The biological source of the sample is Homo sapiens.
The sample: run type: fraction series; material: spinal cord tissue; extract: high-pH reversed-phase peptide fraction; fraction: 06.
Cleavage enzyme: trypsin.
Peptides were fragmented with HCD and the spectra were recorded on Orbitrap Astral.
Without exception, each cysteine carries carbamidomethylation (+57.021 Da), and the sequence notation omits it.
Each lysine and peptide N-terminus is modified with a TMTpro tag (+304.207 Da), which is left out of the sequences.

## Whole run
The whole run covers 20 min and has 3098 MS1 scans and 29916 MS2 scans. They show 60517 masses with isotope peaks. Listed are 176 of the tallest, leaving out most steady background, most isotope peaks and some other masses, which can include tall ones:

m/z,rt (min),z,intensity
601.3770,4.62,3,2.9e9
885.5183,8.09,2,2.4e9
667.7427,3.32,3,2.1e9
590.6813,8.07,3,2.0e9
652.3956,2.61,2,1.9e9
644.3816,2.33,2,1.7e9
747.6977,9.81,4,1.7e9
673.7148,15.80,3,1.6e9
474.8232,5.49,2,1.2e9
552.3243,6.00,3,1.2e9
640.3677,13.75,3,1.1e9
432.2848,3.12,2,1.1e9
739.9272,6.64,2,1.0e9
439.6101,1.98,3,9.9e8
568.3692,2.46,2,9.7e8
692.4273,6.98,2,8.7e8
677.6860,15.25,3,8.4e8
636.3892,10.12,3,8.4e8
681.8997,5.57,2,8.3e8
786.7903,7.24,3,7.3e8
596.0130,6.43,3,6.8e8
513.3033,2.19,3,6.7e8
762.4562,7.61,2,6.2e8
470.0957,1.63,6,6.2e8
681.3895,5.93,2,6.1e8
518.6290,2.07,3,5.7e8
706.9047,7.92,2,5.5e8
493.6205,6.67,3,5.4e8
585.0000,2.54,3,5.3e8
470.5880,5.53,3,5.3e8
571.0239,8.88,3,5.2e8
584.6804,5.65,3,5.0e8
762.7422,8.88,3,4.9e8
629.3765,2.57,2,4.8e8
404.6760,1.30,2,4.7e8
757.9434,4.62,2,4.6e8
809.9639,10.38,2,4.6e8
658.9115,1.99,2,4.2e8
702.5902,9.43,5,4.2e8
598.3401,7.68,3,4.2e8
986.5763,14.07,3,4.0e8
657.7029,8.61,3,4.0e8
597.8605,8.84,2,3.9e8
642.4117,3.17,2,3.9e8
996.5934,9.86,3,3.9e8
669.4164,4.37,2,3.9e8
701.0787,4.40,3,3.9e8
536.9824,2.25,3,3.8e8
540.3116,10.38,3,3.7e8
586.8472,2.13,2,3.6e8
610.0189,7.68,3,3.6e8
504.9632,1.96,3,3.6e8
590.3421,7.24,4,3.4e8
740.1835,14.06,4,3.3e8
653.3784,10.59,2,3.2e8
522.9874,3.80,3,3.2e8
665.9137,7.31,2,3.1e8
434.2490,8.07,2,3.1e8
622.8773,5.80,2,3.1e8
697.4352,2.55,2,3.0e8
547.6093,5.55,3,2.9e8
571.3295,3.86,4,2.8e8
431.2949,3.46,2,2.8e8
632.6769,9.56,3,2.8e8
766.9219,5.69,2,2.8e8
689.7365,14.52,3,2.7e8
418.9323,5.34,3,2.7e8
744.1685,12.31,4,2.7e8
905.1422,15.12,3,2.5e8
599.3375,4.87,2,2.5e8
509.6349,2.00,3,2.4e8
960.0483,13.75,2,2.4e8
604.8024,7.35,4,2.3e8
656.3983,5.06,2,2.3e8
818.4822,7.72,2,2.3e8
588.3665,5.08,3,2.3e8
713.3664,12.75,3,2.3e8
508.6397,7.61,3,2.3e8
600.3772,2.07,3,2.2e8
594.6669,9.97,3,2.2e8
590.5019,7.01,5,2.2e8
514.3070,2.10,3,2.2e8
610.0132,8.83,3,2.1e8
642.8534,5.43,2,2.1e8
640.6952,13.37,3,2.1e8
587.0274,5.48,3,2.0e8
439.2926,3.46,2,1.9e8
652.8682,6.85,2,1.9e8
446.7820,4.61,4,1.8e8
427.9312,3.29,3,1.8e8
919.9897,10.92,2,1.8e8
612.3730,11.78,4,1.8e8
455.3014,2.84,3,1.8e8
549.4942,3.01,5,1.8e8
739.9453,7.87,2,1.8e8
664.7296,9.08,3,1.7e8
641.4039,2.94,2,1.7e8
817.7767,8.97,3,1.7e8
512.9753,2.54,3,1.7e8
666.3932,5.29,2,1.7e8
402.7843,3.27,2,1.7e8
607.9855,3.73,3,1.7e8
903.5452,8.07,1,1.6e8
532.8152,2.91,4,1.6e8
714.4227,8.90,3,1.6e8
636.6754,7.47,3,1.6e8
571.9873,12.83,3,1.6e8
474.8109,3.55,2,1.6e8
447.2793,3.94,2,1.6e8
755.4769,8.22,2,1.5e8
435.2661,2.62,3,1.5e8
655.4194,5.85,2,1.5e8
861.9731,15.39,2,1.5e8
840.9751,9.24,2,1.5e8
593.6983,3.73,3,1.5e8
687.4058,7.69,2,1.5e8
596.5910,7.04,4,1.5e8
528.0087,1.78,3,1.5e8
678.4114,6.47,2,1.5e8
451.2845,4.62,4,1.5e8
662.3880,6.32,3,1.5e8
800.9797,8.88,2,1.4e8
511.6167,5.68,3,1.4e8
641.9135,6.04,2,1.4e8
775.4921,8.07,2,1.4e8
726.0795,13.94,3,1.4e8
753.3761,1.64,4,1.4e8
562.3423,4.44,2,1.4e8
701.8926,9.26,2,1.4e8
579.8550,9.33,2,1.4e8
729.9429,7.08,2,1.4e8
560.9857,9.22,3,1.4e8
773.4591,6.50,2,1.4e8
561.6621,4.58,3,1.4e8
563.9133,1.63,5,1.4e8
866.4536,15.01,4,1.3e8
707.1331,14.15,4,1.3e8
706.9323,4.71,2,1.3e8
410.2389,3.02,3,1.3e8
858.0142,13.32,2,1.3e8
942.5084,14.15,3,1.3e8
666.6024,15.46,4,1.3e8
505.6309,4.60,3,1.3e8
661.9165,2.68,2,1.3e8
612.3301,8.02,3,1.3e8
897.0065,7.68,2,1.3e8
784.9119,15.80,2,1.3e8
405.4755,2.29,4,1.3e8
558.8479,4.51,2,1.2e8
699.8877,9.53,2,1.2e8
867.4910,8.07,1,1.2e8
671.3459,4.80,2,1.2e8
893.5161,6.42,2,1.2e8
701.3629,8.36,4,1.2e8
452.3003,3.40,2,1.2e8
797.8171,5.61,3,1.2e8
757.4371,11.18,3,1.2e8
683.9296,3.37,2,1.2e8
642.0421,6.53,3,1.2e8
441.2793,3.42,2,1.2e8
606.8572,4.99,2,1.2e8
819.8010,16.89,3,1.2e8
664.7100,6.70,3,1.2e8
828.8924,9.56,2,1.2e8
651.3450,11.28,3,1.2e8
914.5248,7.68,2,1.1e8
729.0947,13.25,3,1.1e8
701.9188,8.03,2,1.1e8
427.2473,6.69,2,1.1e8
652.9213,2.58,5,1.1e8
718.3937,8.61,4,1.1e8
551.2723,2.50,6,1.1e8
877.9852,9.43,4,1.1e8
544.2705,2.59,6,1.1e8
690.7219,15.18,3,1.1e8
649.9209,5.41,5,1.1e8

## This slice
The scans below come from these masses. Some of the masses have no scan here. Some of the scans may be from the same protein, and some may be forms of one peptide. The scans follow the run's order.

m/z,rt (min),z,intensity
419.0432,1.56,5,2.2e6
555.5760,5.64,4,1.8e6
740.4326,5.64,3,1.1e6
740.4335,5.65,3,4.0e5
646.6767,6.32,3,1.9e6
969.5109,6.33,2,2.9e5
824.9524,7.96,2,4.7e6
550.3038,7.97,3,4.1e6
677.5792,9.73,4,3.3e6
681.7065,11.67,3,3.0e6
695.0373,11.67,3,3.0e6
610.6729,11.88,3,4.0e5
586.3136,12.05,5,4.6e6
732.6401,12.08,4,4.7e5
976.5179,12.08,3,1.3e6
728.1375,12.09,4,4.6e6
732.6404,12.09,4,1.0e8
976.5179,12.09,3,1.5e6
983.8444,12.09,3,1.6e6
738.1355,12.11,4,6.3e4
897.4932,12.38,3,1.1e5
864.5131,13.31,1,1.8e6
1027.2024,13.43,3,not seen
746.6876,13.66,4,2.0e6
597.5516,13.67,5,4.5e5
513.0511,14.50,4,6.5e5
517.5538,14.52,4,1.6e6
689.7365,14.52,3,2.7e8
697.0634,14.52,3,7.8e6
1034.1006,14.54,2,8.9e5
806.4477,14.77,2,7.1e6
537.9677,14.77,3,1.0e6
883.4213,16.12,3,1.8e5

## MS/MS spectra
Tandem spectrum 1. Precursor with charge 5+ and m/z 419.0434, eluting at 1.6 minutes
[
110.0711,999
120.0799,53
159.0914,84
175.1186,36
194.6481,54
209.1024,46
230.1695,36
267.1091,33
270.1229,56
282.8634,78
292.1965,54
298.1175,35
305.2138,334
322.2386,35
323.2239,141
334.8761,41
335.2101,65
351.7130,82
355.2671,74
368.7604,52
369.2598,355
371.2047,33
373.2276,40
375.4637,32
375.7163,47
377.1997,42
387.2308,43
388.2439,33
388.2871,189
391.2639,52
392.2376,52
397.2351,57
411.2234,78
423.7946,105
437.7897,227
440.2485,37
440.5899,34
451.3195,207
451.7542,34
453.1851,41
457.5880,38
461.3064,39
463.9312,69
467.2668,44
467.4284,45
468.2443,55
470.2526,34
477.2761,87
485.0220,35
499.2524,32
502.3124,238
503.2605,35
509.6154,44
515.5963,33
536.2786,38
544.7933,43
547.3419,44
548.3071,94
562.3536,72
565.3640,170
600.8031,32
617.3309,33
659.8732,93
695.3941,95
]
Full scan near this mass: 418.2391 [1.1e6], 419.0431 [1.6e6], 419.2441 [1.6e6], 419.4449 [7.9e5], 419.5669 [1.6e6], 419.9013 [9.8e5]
Peak identities: immonium H (110.0711); b1 2+ (369.2598); cleaved tag (305.2138); b3 2+ (502.3124); b2 2+ (437.7897); y1 (451.3195); y2 (565.3640); b6 2+ (695.3941); b5 2+ (659.8732); immonium W (159.0914); y3 2+ (351.7130); b6 3+ (463.9312); b3 3+ (335.2101); b4 3+ (397.2351); b2 3+ (292.1965); internal-AH (209.1024); b7 3+ (509.6154); y4 2+ (387.2308); y6 2+ (544.7933); internal-HEW (453.1851); y6-NH3 2+ (536.2786); b5 3+ (440.2485); y5 2+ (451.7542); internal-HE (267.1091); y7-NH3 2+ (600.8031)
Top candidate: KHEWEAHNK
Probability: 99%

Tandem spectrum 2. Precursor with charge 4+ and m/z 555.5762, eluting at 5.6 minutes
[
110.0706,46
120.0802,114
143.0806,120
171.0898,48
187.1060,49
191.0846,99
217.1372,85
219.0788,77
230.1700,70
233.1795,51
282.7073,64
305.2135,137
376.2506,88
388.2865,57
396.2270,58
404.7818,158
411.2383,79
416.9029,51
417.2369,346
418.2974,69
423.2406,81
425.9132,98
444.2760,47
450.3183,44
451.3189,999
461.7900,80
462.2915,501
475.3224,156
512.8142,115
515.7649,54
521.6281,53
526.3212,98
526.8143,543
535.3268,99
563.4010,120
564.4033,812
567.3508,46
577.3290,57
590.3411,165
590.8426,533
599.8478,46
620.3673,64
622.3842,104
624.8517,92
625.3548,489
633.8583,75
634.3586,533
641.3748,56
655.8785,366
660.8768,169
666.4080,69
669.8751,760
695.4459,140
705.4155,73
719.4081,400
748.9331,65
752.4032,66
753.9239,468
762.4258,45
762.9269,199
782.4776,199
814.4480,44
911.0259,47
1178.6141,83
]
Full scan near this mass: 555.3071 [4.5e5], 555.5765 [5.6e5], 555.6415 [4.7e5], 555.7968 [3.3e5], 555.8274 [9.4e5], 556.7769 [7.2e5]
Peak identities: y1 (451.3189); y2 (564.4033); b7 2+ (669.8751); b4 2+ (526.8143); b6 2+ (634.3586); b5 2+ (590.8426); b3 2+ (462.2915); b6-H2O 2+ (625.3548); b9-H2O 2+ (753.9239); b8 2+ (719.4081); y4 (782.4776); b9 2+ (762.9269); b7-H2O 2+ (660.8768); b2 2+ (404.7818); y3 (695.4459); cleaved tag (305.2135); internal-SM-CO (191.0846); b1 (376.2506); internal-SM (219.0788); y2 2+ (282.7073); internal-VS (187.1060)
Top candidate: AKDEQSAVSMLK
Probability: 99%

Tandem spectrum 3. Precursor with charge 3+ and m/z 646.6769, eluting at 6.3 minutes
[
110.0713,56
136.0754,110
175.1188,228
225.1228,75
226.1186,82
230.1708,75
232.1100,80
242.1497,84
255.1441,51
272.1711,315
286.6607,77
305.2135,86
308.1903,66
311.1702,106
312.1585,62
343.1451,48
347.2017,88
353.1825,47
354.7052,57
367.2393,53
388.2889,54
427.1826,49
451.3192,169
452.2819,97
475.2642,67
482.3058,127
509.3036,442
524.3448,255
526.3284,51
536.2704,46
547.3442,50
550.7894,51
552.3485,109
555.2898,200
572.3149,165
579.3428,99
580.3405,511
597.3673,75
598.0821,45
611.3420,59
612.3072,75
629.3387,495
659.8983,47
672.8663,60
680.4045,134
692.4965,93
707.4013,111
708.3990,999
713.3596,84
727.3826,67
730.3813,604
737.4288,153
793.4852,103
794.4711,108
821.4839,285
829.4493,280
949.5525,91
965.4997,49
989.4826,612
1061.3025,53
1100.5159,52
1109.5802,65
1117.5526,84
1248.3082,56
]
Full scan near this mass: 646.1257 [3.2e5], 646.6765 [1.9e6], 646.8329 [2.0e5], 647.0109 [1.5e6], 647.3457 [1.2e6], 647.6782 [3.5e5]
Peak identities: b4 (708.3990); y9 (989.4826); y7 (730.3813); b3 (580.3405); y6 (629.3387); b2 (509.3036); b5 (821.4839); y8 (829.4493); y1 (175.1188); y5-NH3 (555.2898); y5 (572.3149); a4 (680.4045); a3 (552.3485); a5 (793.4852); b1 (452.2819); y3 (347.2017); cleaved tag (305.2135); y7-NH3 (713.3596); internal-QL (242.1497); internal-PQ (226.1186); y5 2+ (286.6607); y6-NH3 (612.3072); y4 (475.2642); b7 (1109.5802); y10-NH3 (1100.5159)
Top candidate: FGAQLQCVTGPQATR
Probability: 99%

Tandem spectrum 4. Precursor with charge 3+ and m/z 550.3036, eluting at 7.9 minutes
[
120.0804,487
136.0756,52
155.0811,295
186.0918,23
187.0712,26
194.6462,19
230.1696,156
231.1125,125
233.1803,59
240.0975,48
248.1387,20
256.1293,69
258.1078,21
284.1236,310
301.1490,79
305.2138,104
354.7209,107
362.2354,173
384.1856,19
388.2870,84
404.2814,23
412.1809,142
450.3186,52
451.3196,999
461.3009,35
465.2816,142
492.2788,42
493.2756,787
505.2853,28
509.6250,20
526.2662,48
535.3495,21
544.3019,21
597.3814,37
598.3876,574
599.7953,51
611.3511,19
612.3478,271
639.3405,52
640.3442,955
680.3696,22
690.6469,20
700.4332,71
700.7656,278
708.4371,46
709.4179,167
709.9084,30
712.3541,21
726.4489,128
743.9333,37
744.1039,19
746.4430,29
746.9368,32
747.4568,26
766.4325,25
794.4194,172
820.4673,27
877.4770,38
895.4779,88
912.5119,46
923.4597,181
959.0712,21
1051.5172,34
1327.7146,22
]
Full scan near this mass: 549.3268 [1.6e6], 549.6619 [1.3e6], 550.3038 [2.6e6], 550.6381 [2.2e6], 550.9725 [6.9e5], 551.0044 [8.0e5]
Peak identities: y1 (451.3196); b3 (640.3442); b2 (493.2756); y2 (598.3876); immonium F (120.0804); internal-PGE (284.1236); internal-PG (155.0811); a3 (612.3478); b6 (923.4597); b1 (362.2354); b5 (794.4194); y3-NH3 (709.4179); internal-PGEQ (412.1809); a2 (465.2816); y3 (726.4489); cleaved tag (305.2138); y5-NH3 (895.4779); internal-EQ-H2O (240.0975); y5 (912.5119); y3-H2O (708.4371); b7 (1051.5172); y6 2+ (505.2853); internal-GE (187.0712); internal-EQ (258.1078); precursor-H2O 3+ (544.3019)
Top candidate: GMFPGEQFK
Probability: 99%

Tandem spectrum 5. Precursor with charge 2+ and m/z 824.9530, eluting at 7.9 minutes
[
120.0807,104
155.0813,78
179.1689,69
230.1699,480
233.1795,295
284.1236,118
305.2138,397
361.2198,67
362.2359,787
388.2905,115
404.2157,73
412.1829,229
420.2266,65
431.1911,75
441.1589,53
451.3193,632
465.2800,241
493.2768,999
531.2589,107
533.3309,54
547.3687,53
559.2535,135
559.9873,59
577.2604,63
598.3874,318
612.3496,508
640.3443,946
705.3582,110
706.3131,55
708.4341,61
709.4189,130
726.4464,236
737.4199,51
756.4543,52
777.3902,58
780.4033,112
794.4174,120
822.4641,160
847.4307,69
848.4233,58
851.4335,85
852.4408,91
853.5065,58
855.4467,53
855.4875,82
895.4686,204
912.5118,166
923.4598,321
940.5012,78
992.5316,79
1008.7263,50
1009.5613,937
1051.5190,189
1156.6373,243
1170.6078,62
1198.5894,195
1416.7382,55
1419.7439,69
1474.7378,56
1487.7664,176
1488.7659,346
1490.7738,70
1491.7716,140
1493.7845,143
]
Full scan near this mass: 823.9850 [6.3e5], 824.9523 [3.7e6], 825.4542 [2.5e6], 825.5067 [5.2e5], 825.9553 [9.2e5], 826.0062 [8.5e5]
The same neutral mass as scan 4, at another charge and at about the same time. The peaks in common include scan 4's b3, b5, b6, b7, y1, y2, y3 and y5.
Peak identities: b2 (493.2768); b3 (640.3443); y6 (1009.5613); b1 (362.2359); y1 (451.3193); a3 (612.3496); cleaved tag (305.2138); b6 (923.4598); y2 (598.3874); y7 (1156.6373); a2 (465.2800); y3 (726.4464); internal-PGEQ (412.1829); a6 (895.4686); b8 (1198.5894); b7 (1051.5190); y5 (912.5118); internal-PGEQF (559.2535); y3-NH3 (709.4189); b5 (794.4174); internal-PGE (284.1236); immonium F (120.0807); y4 (855.4875); y6-NH3 (992.5316); internal-PG (155.0813); internal-FPGE (431.1911); y3-H2O (708.4341)
Top candidate: GMFPGEQFK
Probability: 99%

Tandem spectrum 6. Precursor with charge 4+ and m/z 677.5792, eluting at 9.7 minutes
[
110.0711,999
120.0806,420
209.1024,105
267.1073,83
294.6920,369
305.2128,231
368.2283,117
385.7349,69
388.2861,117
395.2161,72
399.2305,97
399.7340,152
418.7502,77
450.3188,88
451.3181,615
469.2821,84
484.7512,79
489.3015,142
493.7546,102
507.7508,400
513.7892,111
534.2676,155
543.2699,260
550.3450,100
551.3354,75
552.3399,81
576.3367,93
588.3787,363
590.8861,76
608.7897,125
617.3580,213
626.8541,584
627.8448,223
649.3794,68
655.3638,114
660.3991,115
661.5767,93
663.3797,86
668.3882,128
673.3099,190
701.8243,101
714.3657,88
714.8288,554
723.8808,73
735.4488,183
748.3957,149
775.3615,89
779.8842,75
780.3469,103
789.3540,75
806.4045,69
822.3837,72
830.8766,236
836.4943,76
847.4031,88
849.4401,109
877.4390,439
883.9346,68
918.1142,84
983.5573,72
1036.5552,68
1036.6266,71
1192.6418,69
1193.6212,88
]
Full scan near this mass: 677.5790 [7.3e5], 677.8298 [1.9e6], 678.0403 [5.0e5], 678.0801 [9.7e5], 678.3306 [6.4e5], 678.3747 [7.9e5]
Peak identities: immonium H (110.0711); y1 (451.3181); b10-H2O 2+ (714.8288); b5 (877.4390); immonium F (120.0806); b6 2+ (507.7508); y2 2+ (294.6920); y2 (588.3787); b7 2+ (543.2699); cleaved tag (305.2128); b3 (617.3580); b9 2+ (673.3099); y3 (735.4488); b7-H2O 2+ (534.2676); b4 (748.3957); b2 (489.3015); b8 2+ (608.7897); y3 2+ (368.2283); a5 (849.4401); internal-HA (209.1024); b11-H2O 2+ (780.3469); precursor-CH4SO 4+ (661.5767); y11 2+ (847.4031); internal-EH (267.1073); y4 2+ (418.7502); y4 (836.4943); b11 2+ (789.3540); y5 (983.5573)
Top candidate: PSQMEHAMETMM[+15.9949]FTFHK
Probability: 90%
Not ruled out: PSQMEHAMETM[+15.9949]MFTFHK 10%

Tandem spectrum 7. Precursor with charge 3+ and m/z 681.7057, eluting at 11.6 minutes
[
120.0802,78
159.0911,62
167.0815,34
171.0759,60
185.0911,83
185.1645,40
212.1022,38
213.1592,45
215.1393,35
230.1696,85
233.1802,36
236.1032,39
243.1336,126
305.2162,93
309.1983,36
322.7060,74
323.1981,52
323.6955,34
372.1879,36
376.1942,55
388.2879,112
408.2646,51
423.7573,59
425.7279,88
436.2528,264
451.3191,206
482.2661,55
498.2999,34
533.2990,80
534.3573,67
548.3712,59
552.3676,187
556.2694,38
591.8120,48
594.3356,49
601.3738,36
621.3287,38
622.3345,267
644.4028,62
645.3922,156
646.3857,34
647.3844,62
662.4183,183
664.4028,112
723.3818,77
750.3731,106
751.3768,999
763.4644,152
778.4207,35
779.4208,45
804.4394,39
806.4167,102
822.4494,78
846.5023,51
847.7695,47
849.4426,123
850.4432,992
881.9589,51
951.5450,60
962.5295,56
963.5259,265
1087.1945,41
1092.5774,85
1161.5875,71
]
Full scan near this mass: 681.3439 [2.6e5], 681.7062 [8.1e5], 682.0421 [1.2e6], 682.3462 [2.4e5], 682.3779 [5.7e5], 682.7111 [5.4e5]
Peak identities: b3 (751.3768); b4 (850.4432); b2 (622.3345); b5 (963.5259); b1 (436.2528); y1 (451.3191); y3 (662.4183); y3-NH3 (645.3922); y4 (763.4644); internal-LE (243.1336); cleaved tag (305.2162); b6 (1092.5774); a4 (822.4494); a3 (723.3818); y3-H2O 2+ (322.7060); b7-H2O (1161.5875); y2 (534.3573); y3-H2O (644.4028); immonium W (159.0911); y6 (951.5450); y5-H2O 2+ (423.7573); y3-NH3 2+ (323.1981); y5-H2O (846.5023); a1 (408.2646); a2 (594.3356); internal-VL (213.1592); internal-VL-CO (185.1645); y11 2+ (804.4394); internal-QT[-18.0106] (212.1022); internal-LE-CO (215.1393)
Top candidate: MWEVLESTTQT[-18.0106]K
Probability: 70%

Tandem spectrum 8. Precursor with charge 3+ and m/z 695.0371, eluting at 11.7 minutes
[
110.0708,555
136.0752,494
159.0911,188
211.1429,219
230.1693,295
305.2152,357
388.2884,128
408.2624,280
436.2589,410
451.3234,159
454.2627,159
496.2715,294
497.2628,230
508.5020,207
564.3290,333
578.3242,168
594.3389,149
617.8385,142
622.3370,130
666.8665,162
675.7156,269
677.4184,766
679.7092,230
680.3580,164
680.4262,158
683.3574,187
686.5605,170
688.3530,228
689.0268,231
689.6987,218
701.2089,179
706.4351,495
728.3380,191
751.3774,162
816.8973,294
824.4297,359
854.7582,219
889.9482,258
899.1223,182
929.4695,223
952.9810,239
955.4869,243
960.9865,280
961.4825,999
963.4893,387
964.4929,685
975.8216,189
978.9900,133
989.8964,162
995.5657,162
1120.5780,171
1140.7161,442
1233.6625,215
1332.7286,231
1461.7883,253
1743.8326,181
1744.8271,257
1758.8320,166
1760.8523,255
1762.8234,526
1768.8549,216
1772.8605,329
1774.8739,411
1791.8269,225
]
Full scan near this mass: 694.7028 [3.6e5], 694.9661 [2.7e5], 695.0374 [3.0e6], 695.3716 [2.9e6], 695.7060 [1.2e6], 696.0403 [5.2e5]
Peak identities: b1 (436.2589); y11 2+ (824.4297); cleaved tag (305.2152); a1 (408.2624); y10 (1461.7883); precursor-H2O 3+ (689.0268); y9 (1332.7286); y8 (1233.6625); immonium W (159.0911); y7 (1120.5780); y9 2+ (666.8665); b3 (751.3774); y1 (451.3234); y3 (680.4262); a2 (594.3389); b2 (622.3370)
Top candidate: MWEVLESTTQTK, carrying a sodium ion in place of a proton (+21.982 Da) at an undetermined site
Probability: 90%

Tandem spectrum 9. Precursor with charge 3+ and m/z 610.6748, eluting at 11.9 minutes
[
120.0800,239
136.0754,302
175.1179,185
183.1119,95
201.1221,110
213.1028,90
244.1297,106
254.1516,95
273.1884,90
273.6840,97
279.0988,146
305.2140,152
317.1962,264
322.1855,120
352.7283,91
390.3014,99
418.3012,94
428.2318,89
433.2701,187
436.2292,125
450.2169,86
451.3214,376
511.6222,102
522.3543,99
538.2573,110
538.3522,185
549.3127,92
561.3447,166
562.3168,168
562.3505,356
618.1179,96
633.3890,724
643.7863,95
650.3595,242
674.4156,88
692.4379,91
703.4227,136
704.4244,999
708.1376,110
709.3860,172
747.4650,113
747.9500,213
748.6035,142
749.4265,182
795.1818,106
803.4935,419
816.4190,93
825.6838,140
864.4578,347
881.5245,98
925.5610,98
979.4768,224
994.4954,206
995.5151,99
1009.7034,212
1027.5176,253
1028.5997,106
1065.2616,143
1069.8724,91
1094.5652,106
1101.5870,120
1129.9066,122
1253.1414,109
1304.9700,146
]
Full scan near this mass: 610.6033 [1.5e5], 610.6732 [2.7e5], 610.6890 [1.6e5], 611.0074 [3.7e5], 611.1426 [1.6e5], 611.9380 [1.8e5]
Peak identities: b5 (704.4244); b4 (633.3890); b6 (803.4935); b3 (562.3505); y7 (864.4578); immonium Y (136.0754); y8 (1027.5176); y5 (650.3595); immonium F (120.0800); y1 (175.1179); y6 (749.4265); cleaved tag (305.2140); internal-YD (279.0988); y3 (436.2292); y2 (322.1855); internal-TV (201.1221); internal-TV-H2O (183.1119); y4 (549.3127)
Top candidate: GTVAAVYDVTLNFR
Probability: 99%

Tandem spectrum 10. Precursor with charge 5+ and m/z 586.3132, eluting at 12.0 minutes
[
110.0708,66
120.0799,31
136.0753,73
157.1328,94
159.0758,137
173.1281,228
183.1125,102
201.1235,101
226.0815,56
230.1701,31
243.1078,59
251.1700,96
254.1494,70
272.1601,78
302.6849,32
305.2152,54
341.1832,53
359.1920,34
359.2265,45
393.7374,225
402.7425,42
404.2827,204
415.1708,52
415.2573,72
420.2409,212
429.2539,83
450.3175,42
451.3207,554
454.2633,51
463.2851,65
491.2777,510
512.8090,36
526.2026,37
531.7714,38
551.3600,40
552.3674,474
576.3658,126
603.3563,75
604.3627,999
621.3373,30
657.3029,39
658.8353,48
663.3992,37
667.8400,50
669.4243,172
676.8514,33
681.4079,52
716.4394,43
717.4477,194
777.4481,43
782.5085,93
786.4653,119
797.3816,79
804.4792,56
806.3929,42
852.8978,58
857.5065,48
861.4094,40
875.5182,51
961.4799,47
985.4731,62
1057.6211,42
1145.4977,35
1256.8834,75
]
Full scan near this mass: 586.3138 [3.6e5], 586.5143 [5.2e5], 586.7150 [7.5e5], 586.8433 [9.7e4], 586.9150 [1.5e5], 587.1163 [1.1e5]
Peak identities: b3 (604.3627); y1 (451.3207); b2 (491.2777); y2 (552.3674); internal-LS-CO (173.1281); b1 (420.2409); b4 (717.4477); internal-SA (159.0758); a3 (576.3658); b5-H2O (786.4653); internal-LS-H2O (183.1125); internal-LS (201.1235); y10-H2O 2+ (797.3816); internal-LSA (272.1601); immonium Y (136.0753); internal-LSA-H2O (254.1494); immonium H (110.0708); a2 (463.2851); internal-QN (243.1078); b5 (804.4792); cleaved tag (305.2152); y3 (681.4079); internal-NYH (415.1708); b6 (875.5182); y8 2+ (667.8400); b6-H2O (857.5065); y8-H2O 2+ (658.8353); y13-H2O 2+ (961.4799); y4-H2O (777.4481); b8-H2O (1057.6211); y10 2+ (806.3929); y11-H2O 2+ (861.4094); y3-H2O (663.3992); internal-SALS (359.1920)
Top candidate: DALLSALSIQNYHLECNETK
Probability: 99%

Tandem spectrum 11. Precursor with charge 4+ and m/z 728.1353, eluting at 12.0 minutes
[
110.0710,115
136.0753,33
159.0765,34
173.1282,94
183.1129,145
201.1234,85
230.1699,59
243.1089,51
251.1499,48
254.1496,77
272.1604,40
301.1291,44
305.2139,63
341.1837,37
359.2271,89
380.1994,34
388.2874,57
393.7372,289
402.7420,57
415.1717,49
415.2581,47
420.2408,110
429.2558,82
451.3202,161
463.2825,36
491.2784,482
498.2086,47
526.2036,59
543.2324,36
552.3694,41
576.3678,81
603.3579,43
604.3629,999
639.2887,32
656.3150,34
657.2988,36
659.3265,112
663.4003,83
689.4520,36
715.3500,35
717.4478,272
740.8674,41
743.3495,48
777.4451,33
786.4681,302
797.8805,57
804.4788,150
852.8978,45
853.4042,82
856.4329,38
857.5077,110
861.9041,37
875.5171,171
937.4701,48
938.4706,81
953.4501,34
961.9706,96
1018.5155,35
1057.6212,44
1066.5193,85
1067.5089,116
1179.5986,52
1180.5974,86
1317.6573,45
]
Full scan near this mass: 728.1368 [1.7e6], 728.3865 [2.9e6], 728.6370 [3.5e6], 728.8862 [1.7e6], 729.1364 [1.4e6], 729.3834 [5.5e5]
Relative to scan 10, the neutral mass is about 18.02 Da lighter. Recurring here: scan 10's b1, b2, b3, b4, b5, b6, y1 and y2. Shifted by that mass: that scan's y3 to 663.4003.
Peak identities: b3 (604.3629); b2 (491.2784); b5-H2O (786.4681); b4 (717.4478); b6 (875.5171); y1 (451.3202); b5 (804.4788); internal-LS-H2O (183.1129); immonium H (110.0710); b1 (420.2408); b6-H2O (857.5077); internal-LS-CO (173.1282); internal-LS (201.1234); y6 (1066.5193); y3 (663.4003); y11-NH3 2+ iso1 (853.4042); a3 (576.3678); internal-LSA-H2O (254.1496); cleaved tag (305.2139); y7 (1179.5986); internal-QN (243.1089); internal-NYH (415.1717); internal-HL (251.1499); y5 (937.4701); y11-NH3 2+ (852.8978); b8-H2O (1057.6212); internal-YH (301.1291); y2 (552.3694); internal-LSA (272.1604); a2 (463.2825); a4 (689.4520); internal-QNYH (543.2324); internal-SA (159.0765); y4 (777.4451); immonium Y (136.0753)
Top candidate: DALLSALSIQNYHLECNE[-18.0106]TK
Probability: 80%
Not ruled out: DALLSALSIQNYHLECNET[-18.0106]K 5%

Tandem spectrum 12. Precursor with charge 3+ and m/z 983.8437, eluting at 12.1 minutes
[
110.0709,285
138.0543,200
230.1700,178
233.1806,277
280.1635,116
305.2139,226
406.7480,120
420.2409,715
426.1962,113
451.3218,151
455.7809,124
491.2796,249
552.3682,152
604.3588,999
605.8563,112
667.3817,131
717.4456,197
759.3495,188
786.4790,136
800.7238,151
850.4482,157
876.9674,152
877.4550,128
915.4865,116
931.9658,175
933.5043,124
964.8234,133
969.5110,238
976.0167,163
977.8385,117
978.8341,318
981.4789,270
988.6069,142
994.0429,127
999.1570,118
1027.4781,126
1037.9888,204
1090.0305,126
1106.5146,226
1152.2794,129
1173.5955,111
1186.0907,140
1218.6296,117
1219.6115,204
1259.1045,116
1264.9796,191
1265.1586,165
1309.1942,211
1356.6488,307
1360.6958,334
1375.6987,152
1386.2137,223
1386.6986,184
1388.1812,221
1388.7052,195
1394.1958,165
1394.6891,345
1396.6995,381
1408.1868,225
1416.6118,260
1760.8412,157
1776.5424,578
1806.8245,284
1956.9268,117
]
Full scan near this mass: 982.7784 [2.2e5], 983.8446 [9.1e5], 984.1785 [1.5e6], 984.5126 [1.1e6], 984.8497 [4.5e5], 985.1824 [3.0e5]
Relative to scan 10, the neutral mass is about 21.98 Da heavier. The peaks in common include scan 10's b1, b2, b3, b4, y1 and y2.
Peak identities: b3 (604.3588); b1 (420.2409); y8 (1356.6488); immonium H (110.0709); y13 2+ (981.4789); b2 (491.2796); cleaved tag (305.2139); y6 (1106.5146); y7 (1219.6115); b4 (717.4456); y2 (552.3682); y1 (451.3218); b7 (988.6069); b5-H2O (786.4790); precursor-H2O 3+ (977.8385); y17 2+ (1173.5955)
Top candidate: DALLSALSIQNYHLECNETK + a sodium ion in place of a proton (+21.982 Da) (site open)
Probability: 90%

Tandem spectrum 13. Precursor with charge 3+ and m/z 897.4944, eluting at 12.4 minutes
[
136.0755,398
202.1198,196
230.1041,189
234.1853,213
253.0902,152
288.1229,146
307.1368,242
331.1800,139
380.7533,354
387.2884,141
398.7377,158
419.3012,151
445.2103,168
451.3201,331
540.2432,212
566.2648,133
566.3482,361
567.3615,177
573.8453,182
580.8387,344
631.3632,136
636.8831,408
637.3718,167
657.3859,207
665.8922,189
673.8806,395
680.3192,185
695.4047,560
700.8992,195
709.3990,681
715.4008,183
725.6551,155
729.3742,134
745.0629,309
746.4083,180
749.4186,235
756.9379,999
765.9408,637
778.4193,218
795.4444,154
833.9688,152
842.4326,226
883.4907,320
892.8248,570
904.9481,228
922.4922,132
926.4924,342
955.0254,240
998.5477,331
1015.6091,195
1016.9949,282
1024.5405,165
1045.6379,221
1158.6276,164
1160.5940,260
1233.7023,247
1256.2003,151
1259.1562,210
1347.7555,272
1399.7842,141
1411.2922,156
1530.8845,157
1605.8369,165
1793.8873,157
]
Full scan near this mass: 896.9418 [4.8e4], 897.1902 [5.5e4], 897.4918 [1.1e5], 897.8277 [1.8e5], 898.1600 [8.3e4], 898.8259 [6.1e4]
Peak identities: b12-H2O 2+ (756.9379); b11 2+ (709.3990); b12 2+ (765.9408); immonium Y (136.0755); y2 (566.3482); b8 2+ (580.8387); y5 (926.4924); y1 (451.3201); y7 (1160.5940); b7 (1045.6379); y4-NH3 (778.4193); b10-NH3 2+ (657.3859); b11-NH3 2+ (700.8992); b10 2+ (665.8922); b9 2+ (637.3718); b12 (1530.8845); y4 (795.4444); b11-H2O (1399.7842)
Top candidate: RDLVLSGDLGSLYAMTQDK
Probability: 99%

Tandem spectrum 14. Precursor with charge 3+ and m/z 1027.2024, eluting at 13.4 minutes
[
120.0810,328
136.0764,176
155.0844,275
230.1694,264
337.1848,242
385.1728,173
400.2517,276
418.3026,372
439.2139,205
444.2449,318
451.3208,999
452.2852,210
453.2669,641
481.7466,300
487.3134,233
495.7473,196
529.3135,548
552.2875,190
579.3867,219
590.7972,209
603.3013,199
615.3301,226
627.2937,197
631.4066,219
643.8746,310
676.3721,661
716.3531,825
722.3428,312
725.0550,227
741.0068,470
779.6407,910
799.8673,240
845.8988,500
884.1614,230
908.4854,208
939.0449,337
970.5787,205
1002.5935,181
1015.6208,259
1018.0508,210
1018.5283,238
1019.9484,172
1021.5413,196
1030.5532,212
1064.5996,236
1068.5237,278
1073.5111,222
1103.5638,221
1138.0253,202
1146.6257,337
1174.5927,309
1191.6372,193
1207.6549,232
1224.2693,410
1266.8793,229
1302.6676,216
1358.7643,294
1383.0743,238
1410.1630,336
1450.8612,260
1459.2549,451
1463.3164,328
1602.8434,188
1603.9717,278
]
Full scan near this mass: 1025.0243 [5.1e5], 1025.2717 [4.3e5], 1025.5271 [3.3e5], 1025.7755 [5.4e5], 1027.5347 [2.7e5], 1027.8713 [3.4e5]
Peak identities: y1 (451.3208); b10 2+ (716.3531); b3 (676.3721); b2 (529.3135); b12 2+ (845.8988); immonium F (120.0810); b8 (1174.5927); b16 2+ (1073.5111); b7 (1103.5638); y2 (579.3867); b9 (1302.6676); b17 2+ (1138.0253); internal-PGCLAQ (627.2937); b6 2+ (495.7473); precursor-NH3 3+ (1021.5413); b7 2+ (552.2875)
Top candidate: SHFPGCLAQEMQQQAQELLQK
Probability: 99%

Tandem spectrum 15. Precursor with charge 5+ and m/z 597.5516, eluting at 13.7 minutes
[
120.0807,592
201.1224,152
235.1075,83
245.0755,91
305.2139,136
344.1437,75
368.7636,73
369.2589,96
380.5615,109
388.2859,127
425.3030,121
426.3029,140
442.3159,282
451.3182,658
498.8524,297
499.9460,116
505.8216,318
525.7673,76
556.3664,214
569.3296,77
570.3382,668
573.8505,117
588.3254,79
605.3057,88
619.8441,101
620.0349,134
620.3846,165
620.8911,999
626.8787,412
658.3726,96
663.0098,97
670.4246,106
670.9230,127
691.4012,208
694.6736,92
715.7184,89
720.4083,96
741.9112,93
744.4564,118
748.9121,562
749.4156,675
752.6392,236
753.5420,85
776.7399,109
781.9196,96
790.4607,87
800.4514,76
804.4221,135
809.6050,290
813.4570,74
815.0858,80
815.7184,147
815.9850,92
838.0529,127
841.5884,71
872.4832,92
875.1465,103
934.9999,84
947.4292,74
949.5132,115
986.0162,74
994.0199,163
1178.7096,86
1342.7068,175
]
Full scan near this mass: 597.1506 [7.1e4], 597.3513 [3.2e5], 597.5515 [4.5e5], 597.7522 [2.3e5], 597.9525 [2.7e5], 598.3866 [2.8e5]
Peak identities: y5 2+ (620.8911); y13 3+ (749.4156); b4 2+ (570.3382); y1 (451.3182); immonium F (120.0807); b7 2+ (748.9121); b5 2+ (626.8787); b3 2+ (505.8216); y3 2+ (498.8524); y2 2+ (442.3159); y4 2+ (556.3664); b6 2+ (691.4012); b11 2+ (994.0199); cleaved tag (305.2139); y6 2+ iso1 (670.9230); y6 2+ (670.4246); b1 2+ (369.2589); y11 3+ (658.3726); internal-ED (245.0755); internal-EDLK (790.4607); internal-VED (344.1437); b8-H2O 2+ (813.4570)
Top candidate: KLCELEDFVEDLKK isolated at M+1
Probability: 99%

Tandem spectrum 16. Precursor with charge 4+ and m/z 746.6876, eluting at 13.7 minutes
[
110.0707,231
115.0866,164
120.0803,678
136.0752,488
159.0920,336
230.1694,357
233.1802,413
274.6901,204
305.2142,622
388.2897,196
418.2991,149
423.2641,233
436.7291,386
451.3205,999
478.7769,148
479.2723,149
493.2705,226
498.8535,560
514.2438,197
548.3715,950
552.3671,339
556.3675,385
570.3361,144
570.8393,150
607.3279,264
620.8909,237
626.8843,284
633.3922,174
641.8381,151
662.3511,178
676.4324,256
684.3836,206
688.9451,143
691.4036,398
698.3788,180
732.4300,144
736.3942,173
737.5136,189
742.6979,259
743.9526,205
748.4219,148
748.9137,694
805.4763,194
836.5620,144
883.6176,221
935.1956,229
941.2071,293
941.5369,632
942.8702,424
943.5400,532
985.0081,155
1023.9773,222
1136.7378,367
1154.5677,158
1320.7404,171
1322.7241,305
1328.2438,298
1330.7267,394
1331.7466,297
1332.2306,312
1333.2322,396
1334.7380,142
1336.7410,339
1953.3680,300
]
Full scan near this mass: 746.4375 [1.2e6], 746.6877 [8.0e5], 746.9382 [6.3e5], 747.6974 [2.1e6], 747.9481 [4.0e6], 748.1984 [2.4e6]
Peak identities: y1 (451.3205); b7 2+ (748.9137); immonium F (120.0803); cleaved tag (305.2142); y3 2+ (498.8535); b6 2+ (691.4036); y4 2+ (556.3675); b5 2+ (626.8843); y5 2+ (620.8909); y2 (883.6176); y7 2+ (743.9526); b1 (737.5136); b11-H2O 2+ (985.0081); b4 2+ iso1 (570.8393); b4 2+ (570.3361)
Top candidate: KLCELEDFVEDLKK isolated at M+1
Probability: 99%

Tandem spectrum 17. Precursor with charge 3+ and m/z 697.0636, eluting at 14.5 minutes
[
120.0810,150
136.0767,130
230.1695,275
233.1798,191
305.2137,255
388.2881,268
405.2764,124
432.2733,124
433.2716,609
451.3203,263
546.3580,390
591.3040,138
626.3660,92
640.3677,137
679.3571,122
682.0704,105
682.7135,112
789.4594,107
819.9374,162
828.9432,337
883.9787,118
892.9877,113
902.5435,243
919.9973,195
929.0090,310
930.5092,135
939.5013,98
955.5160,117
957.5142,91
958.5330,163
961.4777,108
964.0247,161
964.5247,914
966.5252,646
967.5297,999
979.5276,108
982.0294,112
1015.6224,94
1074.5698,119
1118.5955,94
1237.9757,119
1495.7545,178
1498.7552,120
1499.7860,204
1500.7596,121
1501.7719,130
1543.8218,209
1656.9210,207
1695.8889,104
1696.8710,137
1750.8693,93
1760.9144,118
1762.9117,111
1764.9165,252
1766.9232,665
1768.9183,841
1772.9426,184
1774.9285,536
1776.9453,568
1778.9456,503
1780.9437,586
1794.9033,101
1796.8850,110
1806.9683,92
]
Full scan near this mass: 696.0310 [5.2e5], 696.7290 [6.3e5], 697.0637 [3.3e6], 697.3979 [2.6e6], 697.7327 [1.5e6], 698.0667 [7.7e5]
Peak identities: b1 (433.2716); b2 (546.3580); y1 (451.3203); cleaved tag (305.2137); b5 (902.5435); y10 (1543.8218); y11 (1656.9210); a1 (405.2764); y6 (1074.5698); y5 (961.4777); b4 (789.4594); b6 (1015.6224)
Top candidate: QLWGLLIEETEK with a sodium ion in place of a proton (+21.982 Da) (unlocalised)
Probability: 90%

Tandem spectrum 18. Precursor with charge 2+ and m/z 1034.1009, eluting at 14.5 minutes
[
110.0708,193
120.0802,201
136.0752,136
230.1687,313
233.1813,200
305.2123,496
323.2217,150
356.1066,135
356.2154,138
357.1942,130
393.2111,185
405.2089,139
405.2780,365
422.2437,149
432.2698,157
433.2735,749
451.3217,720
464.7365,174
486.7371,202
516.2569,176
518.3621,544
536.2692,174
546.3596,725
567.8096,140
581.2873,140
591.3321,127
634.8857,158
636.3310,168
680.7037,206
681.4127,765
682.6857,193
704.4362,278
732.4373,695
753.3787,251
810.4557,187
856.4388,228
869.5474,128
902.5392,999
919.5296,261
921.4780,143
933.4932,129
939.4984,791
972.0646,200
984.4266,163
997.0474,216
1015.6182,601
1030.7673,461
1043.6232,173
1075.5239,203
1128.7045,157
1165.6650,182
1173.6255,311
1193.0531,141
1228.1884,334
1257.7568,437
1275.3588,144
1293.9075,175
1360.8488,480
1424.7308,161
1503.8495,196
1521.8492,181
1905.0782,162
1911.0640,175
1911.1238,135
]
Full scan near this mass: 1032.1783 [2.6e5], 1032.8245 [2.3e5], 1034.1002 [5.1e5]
Relative to scan 17, this peptide measures about 21.98 Da lighter. Shared peaks include scan 17's b1, b2, b5, b6 and y1. Moved by the same mass: scan 17's y5 to 939.4984, y10 to 1521.8492.
Peak identities: b5 (902.5392); y5 (939.4984); y3 (681.4127); b1 (433.2735); b2 (546.3596); y1 (451.3217); b3 (732.4373); b6 (1015.6182); a2 (518.3621); cleaved tag (305.2123); b8 (1257.7568); a1 (405.2780); a3 (704.4362); y10-H2O (1503.8495); y4 (810.4557); y7 (1165.6650); y10 (1521.8492); b7 (1128.7045); y5-H2O (921.4780); internal-LIE (356.2154); internal-LWG (357.1942)
Top candidate: QLWGLLIEETEK
Probability: 99%

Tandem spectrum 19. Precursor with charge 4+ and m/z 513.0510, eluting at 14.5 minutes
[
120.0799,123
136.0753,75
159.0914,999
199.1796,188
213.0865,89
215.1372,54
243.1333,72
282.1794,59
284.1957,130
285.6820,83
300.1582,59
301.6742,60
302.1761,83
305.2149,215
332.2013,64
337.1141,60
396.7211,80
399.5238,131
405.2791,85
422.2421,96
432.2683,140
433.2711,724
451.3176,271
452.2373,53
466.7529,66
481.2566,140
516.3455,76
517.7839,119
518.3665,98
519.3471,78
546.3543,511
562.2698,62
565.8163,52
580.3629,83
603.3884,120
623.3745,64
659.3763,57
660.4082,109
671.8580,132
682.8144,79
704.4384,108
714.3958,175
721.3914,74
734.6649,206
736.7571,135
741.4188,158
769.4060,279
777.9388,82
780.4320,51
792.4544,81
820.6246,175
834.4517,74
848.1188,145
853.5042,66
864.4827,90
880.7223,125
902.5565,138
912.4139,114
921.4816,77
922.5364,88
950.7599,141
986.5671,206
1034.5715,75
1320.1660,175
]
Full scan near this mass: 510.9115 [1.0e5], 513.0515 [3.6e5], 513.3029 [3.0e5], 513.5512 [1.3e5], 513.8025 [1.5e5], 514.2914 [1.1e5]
Compared with scan 18, this peptide measures about 18.01 Da lighter. Shared peaks include that scan's b1, b2, b5 and y1. Shifted by that mass: that scan's y4 to 792.4544, y5 to 921.4816.
Peak identities: immonium W (159.0914); b1 (433.2711); b2 (546.3543); y1 (451.3176); cleaved tag (305.2149); b5 (902.5565); internal-GLL (284.1957); y6 2+ (517.7839); a3 (704.4384); a2 (518.3665); internal-ET[-18.0106] (213.0865); a1 (405.2791); y2 (580.3629); y4 (792.4544); y4 2+ (396.7211); y5 (921.4816); y6 (1034.5715); internal-IE (243.1333); y3 2+ (332.2013); y9 2+ (659.3763); internal-IE-CO (215.1372); y5-H2O 2+ (452.2373); y7-NH3 2+ (565.8163)
Top candidate: QLWGLLIEET[-18.0106]EK
Probability: 80%
Not ruled out: QLWGLLIEE[-18.0106]TEK 5%

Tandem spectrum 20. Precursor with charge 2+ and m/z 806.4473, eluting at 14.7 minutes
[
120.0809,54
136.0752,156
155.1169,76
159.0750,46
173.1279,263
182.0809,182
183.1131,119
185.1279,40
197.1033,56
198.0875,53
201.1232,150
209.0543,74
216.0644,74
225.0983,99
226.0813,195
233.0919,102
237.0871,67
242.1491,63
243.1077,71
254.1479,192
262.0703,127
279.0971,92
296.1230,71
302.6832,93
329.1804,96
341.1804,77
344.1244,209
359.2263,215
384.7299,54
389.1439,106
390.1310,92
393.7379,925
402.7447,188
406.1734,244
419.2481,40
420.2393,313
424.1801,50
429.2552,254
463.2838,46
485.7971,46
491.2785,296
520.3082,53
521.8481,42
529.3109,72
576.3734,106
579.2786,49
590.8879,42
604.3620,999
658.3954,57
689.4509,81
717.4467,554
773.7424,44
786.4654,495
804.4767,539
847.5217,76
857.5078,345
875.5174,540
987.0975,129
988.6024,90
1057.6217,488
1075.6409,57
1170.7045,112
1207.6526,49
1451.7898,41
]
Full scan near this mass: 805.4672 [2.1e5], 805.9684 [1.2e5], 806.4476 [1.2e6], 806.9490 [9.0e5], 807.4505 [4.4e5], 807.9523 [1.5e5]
Against scan 10, this peptide measures about 1315.65 Da lighter. Shared peaks include that scan's b1, b2, b3, b4, b5 and b6.
Peak identities: b3 (604.3620); b4 (717.4467); b6 (875.5174); b5 (804.4767); b5-H2O (786.4654); b8-H2O (1057.6217); b6-H2O (857.5078); b1 (420.2393); b2 (491.2785); internal-LS-CO (173.1279); y3-H2O (406.1734); y1 (182.0809); immonium Y (136.0752); internal-LS (201.1232); internal-LS-H2O (183.1131); b9-H2O (1170.7045); a3 (576.3734); internal-SIQ (329.1804); y2-NH3 (279.0971); b7 (988.6024); a4 (689.4509); a6 (847.5217); internal-QN (243.1077); y2 (296.1230); internal-IQ (242.1491); b8 (1075.6409); y3 (424.1801); a2 (463.2838); internal-SA (159.0750); internal-AL (185.1279)
Top candidate: DALLSALSIQNY
Probability: 99%

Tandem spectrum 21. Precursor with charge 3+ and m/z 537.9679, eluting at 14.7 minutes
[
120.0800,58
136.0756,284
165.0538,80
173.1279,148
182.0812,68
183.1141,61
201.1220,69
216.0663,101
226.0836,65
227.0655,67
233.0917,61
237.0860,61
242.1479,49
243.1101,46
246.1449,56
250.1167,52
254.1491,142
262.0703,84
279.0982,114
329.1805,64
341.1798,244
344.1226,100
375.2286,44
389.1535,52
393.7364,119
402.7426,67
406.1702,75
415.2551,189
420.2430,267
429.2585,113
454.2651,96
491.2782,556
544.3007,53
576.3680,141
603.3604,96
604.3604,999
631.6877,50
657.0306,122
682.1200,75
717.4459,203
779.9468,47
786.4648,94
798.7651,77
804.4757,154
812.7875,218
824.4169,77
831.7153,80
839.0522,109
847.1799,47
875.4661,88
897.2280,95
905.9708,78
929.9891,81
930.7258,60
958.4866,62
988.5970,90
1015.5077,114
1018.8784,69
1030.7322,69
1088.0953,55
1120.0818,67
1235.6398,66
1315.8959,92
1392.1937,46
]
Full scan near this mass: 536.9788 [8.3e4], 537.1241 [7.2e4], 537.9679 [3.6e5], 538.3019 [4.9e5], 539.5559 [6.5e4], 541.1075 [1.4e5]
Same neutral mass as scan 20, in a different charge state and at about the same time. Recurring here: that scan's b1, b2, b3, b4, b5, b7 and y1.
Peak identities: b3 (604.3604); b2 (491.2782); immonium Y (136.0756); b1 (420.2430); b4 (717.4459); b5 (804.4757); internal-LS-CO (173.1279); a3 (576.3680); y2-NH3 (279.0982); b5-H2O (786.4648); b7 (988.5970); y3-H2O (406.1702); internal-LS (201.1220); y1 (182.0812); internal-SIQ (329.1805); internal-LS-H2O (183.1141); internal-IQ (242.1479); internal-QN (243.1101)
Top candidate: DALLSALSIQNY
Probability: 99%

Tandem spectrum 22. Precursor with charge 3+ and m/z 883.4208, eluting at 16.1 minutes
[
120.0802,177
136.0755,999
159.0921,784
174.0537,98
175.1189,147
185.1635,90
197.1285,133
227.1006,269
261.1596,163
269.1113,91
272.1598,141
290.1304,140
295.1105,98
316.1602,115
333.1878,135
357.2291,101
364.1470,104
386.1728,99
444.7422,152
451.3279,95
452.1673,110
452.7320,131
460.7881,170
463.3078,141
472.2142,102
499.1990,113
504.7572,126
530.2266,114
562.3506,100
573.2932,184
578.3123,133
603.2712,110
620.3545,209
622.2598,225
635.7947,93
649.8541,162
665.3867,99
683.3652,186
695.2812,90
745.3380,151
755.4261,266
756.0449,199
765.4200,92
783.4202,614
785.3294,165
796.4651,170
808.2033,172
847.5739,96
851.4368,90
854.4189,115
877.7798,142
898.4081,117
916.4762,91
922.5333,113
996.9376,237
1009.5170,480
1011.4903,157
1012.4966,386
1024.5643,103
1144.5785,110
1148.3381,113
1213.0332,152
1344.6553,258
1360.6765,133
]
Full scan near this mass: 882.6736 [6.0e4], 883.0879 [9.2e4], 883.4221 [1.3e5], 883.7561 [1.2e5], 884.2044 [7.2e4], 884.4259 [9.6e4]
Peak identities: immonium Y (136.0755); immonium W (159.0921); b4 (783.4202); b6 (1009.5170); y8 iso1 (1012.4966); internal-PE (227.1006); a4 (755.4261); y5 (622.2598); b3 (620.3545); immonium F (120.0802); y6 (785.3294); internal-FL (261.1596); y8 (1011.4903); y1 (175.1189); y3 (333.1878); y7 (898.4081); y3-NH3 (316.1602); internal-YM (295.1105)
Top candidate: LSDYPEYMWFLLYCEGTR isolated at M+1
Probability: 99%

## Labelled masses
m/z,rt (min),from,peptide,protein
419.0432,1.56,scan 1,KHEWEAHNK,SPTBN1
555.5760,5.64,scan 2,AKDEQSAVSMLK,SPTBN1
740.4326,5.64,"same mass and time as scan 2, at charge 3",AKDEQSAVSMLK,SPTBN1
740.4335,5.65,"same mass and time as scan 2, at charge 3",AKDEQSAVSMLK,SPTBN1
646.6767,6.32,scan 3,FGAQLQCVTGPQATR,PLXNB2
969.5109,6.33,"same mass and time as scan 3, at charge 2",FGAQLQCVTGPQATR,PLXNB2
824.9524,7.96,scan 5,GMFPGEQFK,AGPAT3
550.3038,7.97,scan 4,GMFPGEQFK,AGPAT3
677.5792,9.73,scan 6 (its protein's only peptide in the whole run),PSQMEHAMETMM[+15.9949]FTFHK (site uncertain),S100A10 (rests on one peptide)
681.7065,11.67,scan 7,MWEVLESTTQT[-18.0106]K (uncertain),"SPTBN1, if the peptide is right"
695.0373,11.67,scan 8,MWEVLESTTQTK + a sodium ion in place of a proton (+21.982 Da) (site open),SPTBN1
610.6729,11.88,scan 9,GTVAAVYDVTLNFR,AGPAT3
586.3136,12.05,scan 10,DALLSALSIQNYHLECNETK,SPTBN1
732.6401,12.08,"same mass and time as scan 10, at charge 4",DALLSALSIQNYHLECNETK,SPTBN1
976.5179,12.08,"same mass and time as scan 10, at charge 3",DALLSALSIQNYHLECNETK,SPTBN1
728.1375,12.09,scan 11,DALLSALSIQNYHLECNE[-18.0106]TK (site uncertain),SPTBN1
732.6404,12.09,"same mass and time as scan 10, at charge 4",DALLSALSIQNYHLECNETK,SPTBN1
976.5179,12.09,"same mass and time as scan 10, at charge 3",DALLSALSIQNYHLECNETK,SPTBN1
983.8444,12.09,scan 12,DALLSALSIQNYHLECNETK with a sodium ion in place of a proton (+21.982 Da) (unlocalised),SPTBN1
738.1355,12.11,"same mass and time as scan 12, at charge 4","DALLSALSIQNYHLECNETK and a sodium ion in place of a proton (+21.982 Da), position not fixed by the fragments",SPTBN1
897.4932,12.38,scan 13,RDLVLSGDLGSLYAMTQDK,PLXNB2
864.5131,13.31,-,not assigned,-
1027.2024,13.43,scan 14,SHFPGCLAQEMQQQAQELLQK,GEMIN5
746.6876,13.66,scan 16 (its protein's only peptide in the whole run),KLCELEDFVEDLKK isolated at M+1,KIAA1217 (rests on one peptide)
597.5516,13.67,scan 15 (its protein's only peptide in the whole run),KLCELEDFVEDLKK isolated at M+1,KIAA1217 (rests on one peptide)
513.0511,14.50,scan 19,QLWGLLIEET[-18.0106]EK (site uncertain),SPTBN1
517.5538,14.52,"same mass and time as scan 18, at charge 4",QLWGLLIEETEK,SPTBN1
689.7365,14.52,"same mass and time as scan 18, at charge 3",QLWGLLIEETEK,SPTBN1
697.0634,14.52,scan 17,"QLWGLLIEETEK and a sodium ion in place of a proton (+21.982 Da), position not fixed by the fragments",SPTBN1
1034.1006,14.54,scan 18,QLWGLLIEETEK,SPTBN1
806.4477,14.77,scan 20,DALLSALSIQNY,SPTBN1
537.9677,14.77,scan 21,DALLSALSIQNY,SPTBN1
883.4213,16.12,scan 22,LSDYPEYMWFLLYCEGTR isolated at M+1,AGPAT3

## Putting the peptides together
- Scans 1, 2, 8, 10, 11, 12, 17, 18, 19, 20 and 21: 6 peptides of Spectrin beta chain, non-erythrocytic 1 (SPTBN1, Q01082). These scans cover residues 949-968, 1361-1372, 1572-1583, 1621-1632 and 2207-2215 of its 2364 residues. Scan 7 may belong here too.
- Scans 3 and 13: 2 peptides of Plexin-B2 (PLXNB2, O15031). These scans cover residues 442-460 and 942-956 of its 1838 residues.
- Scans 4, 5, 9 and 22: 3 peptides of 1-acyl-sn-glycerol-3-phosphate acyltransferase gamma (AGPAT3, Q9NRZ7). These scans cover residues 162-179, 220-233 and 292-300 of its 376 residues.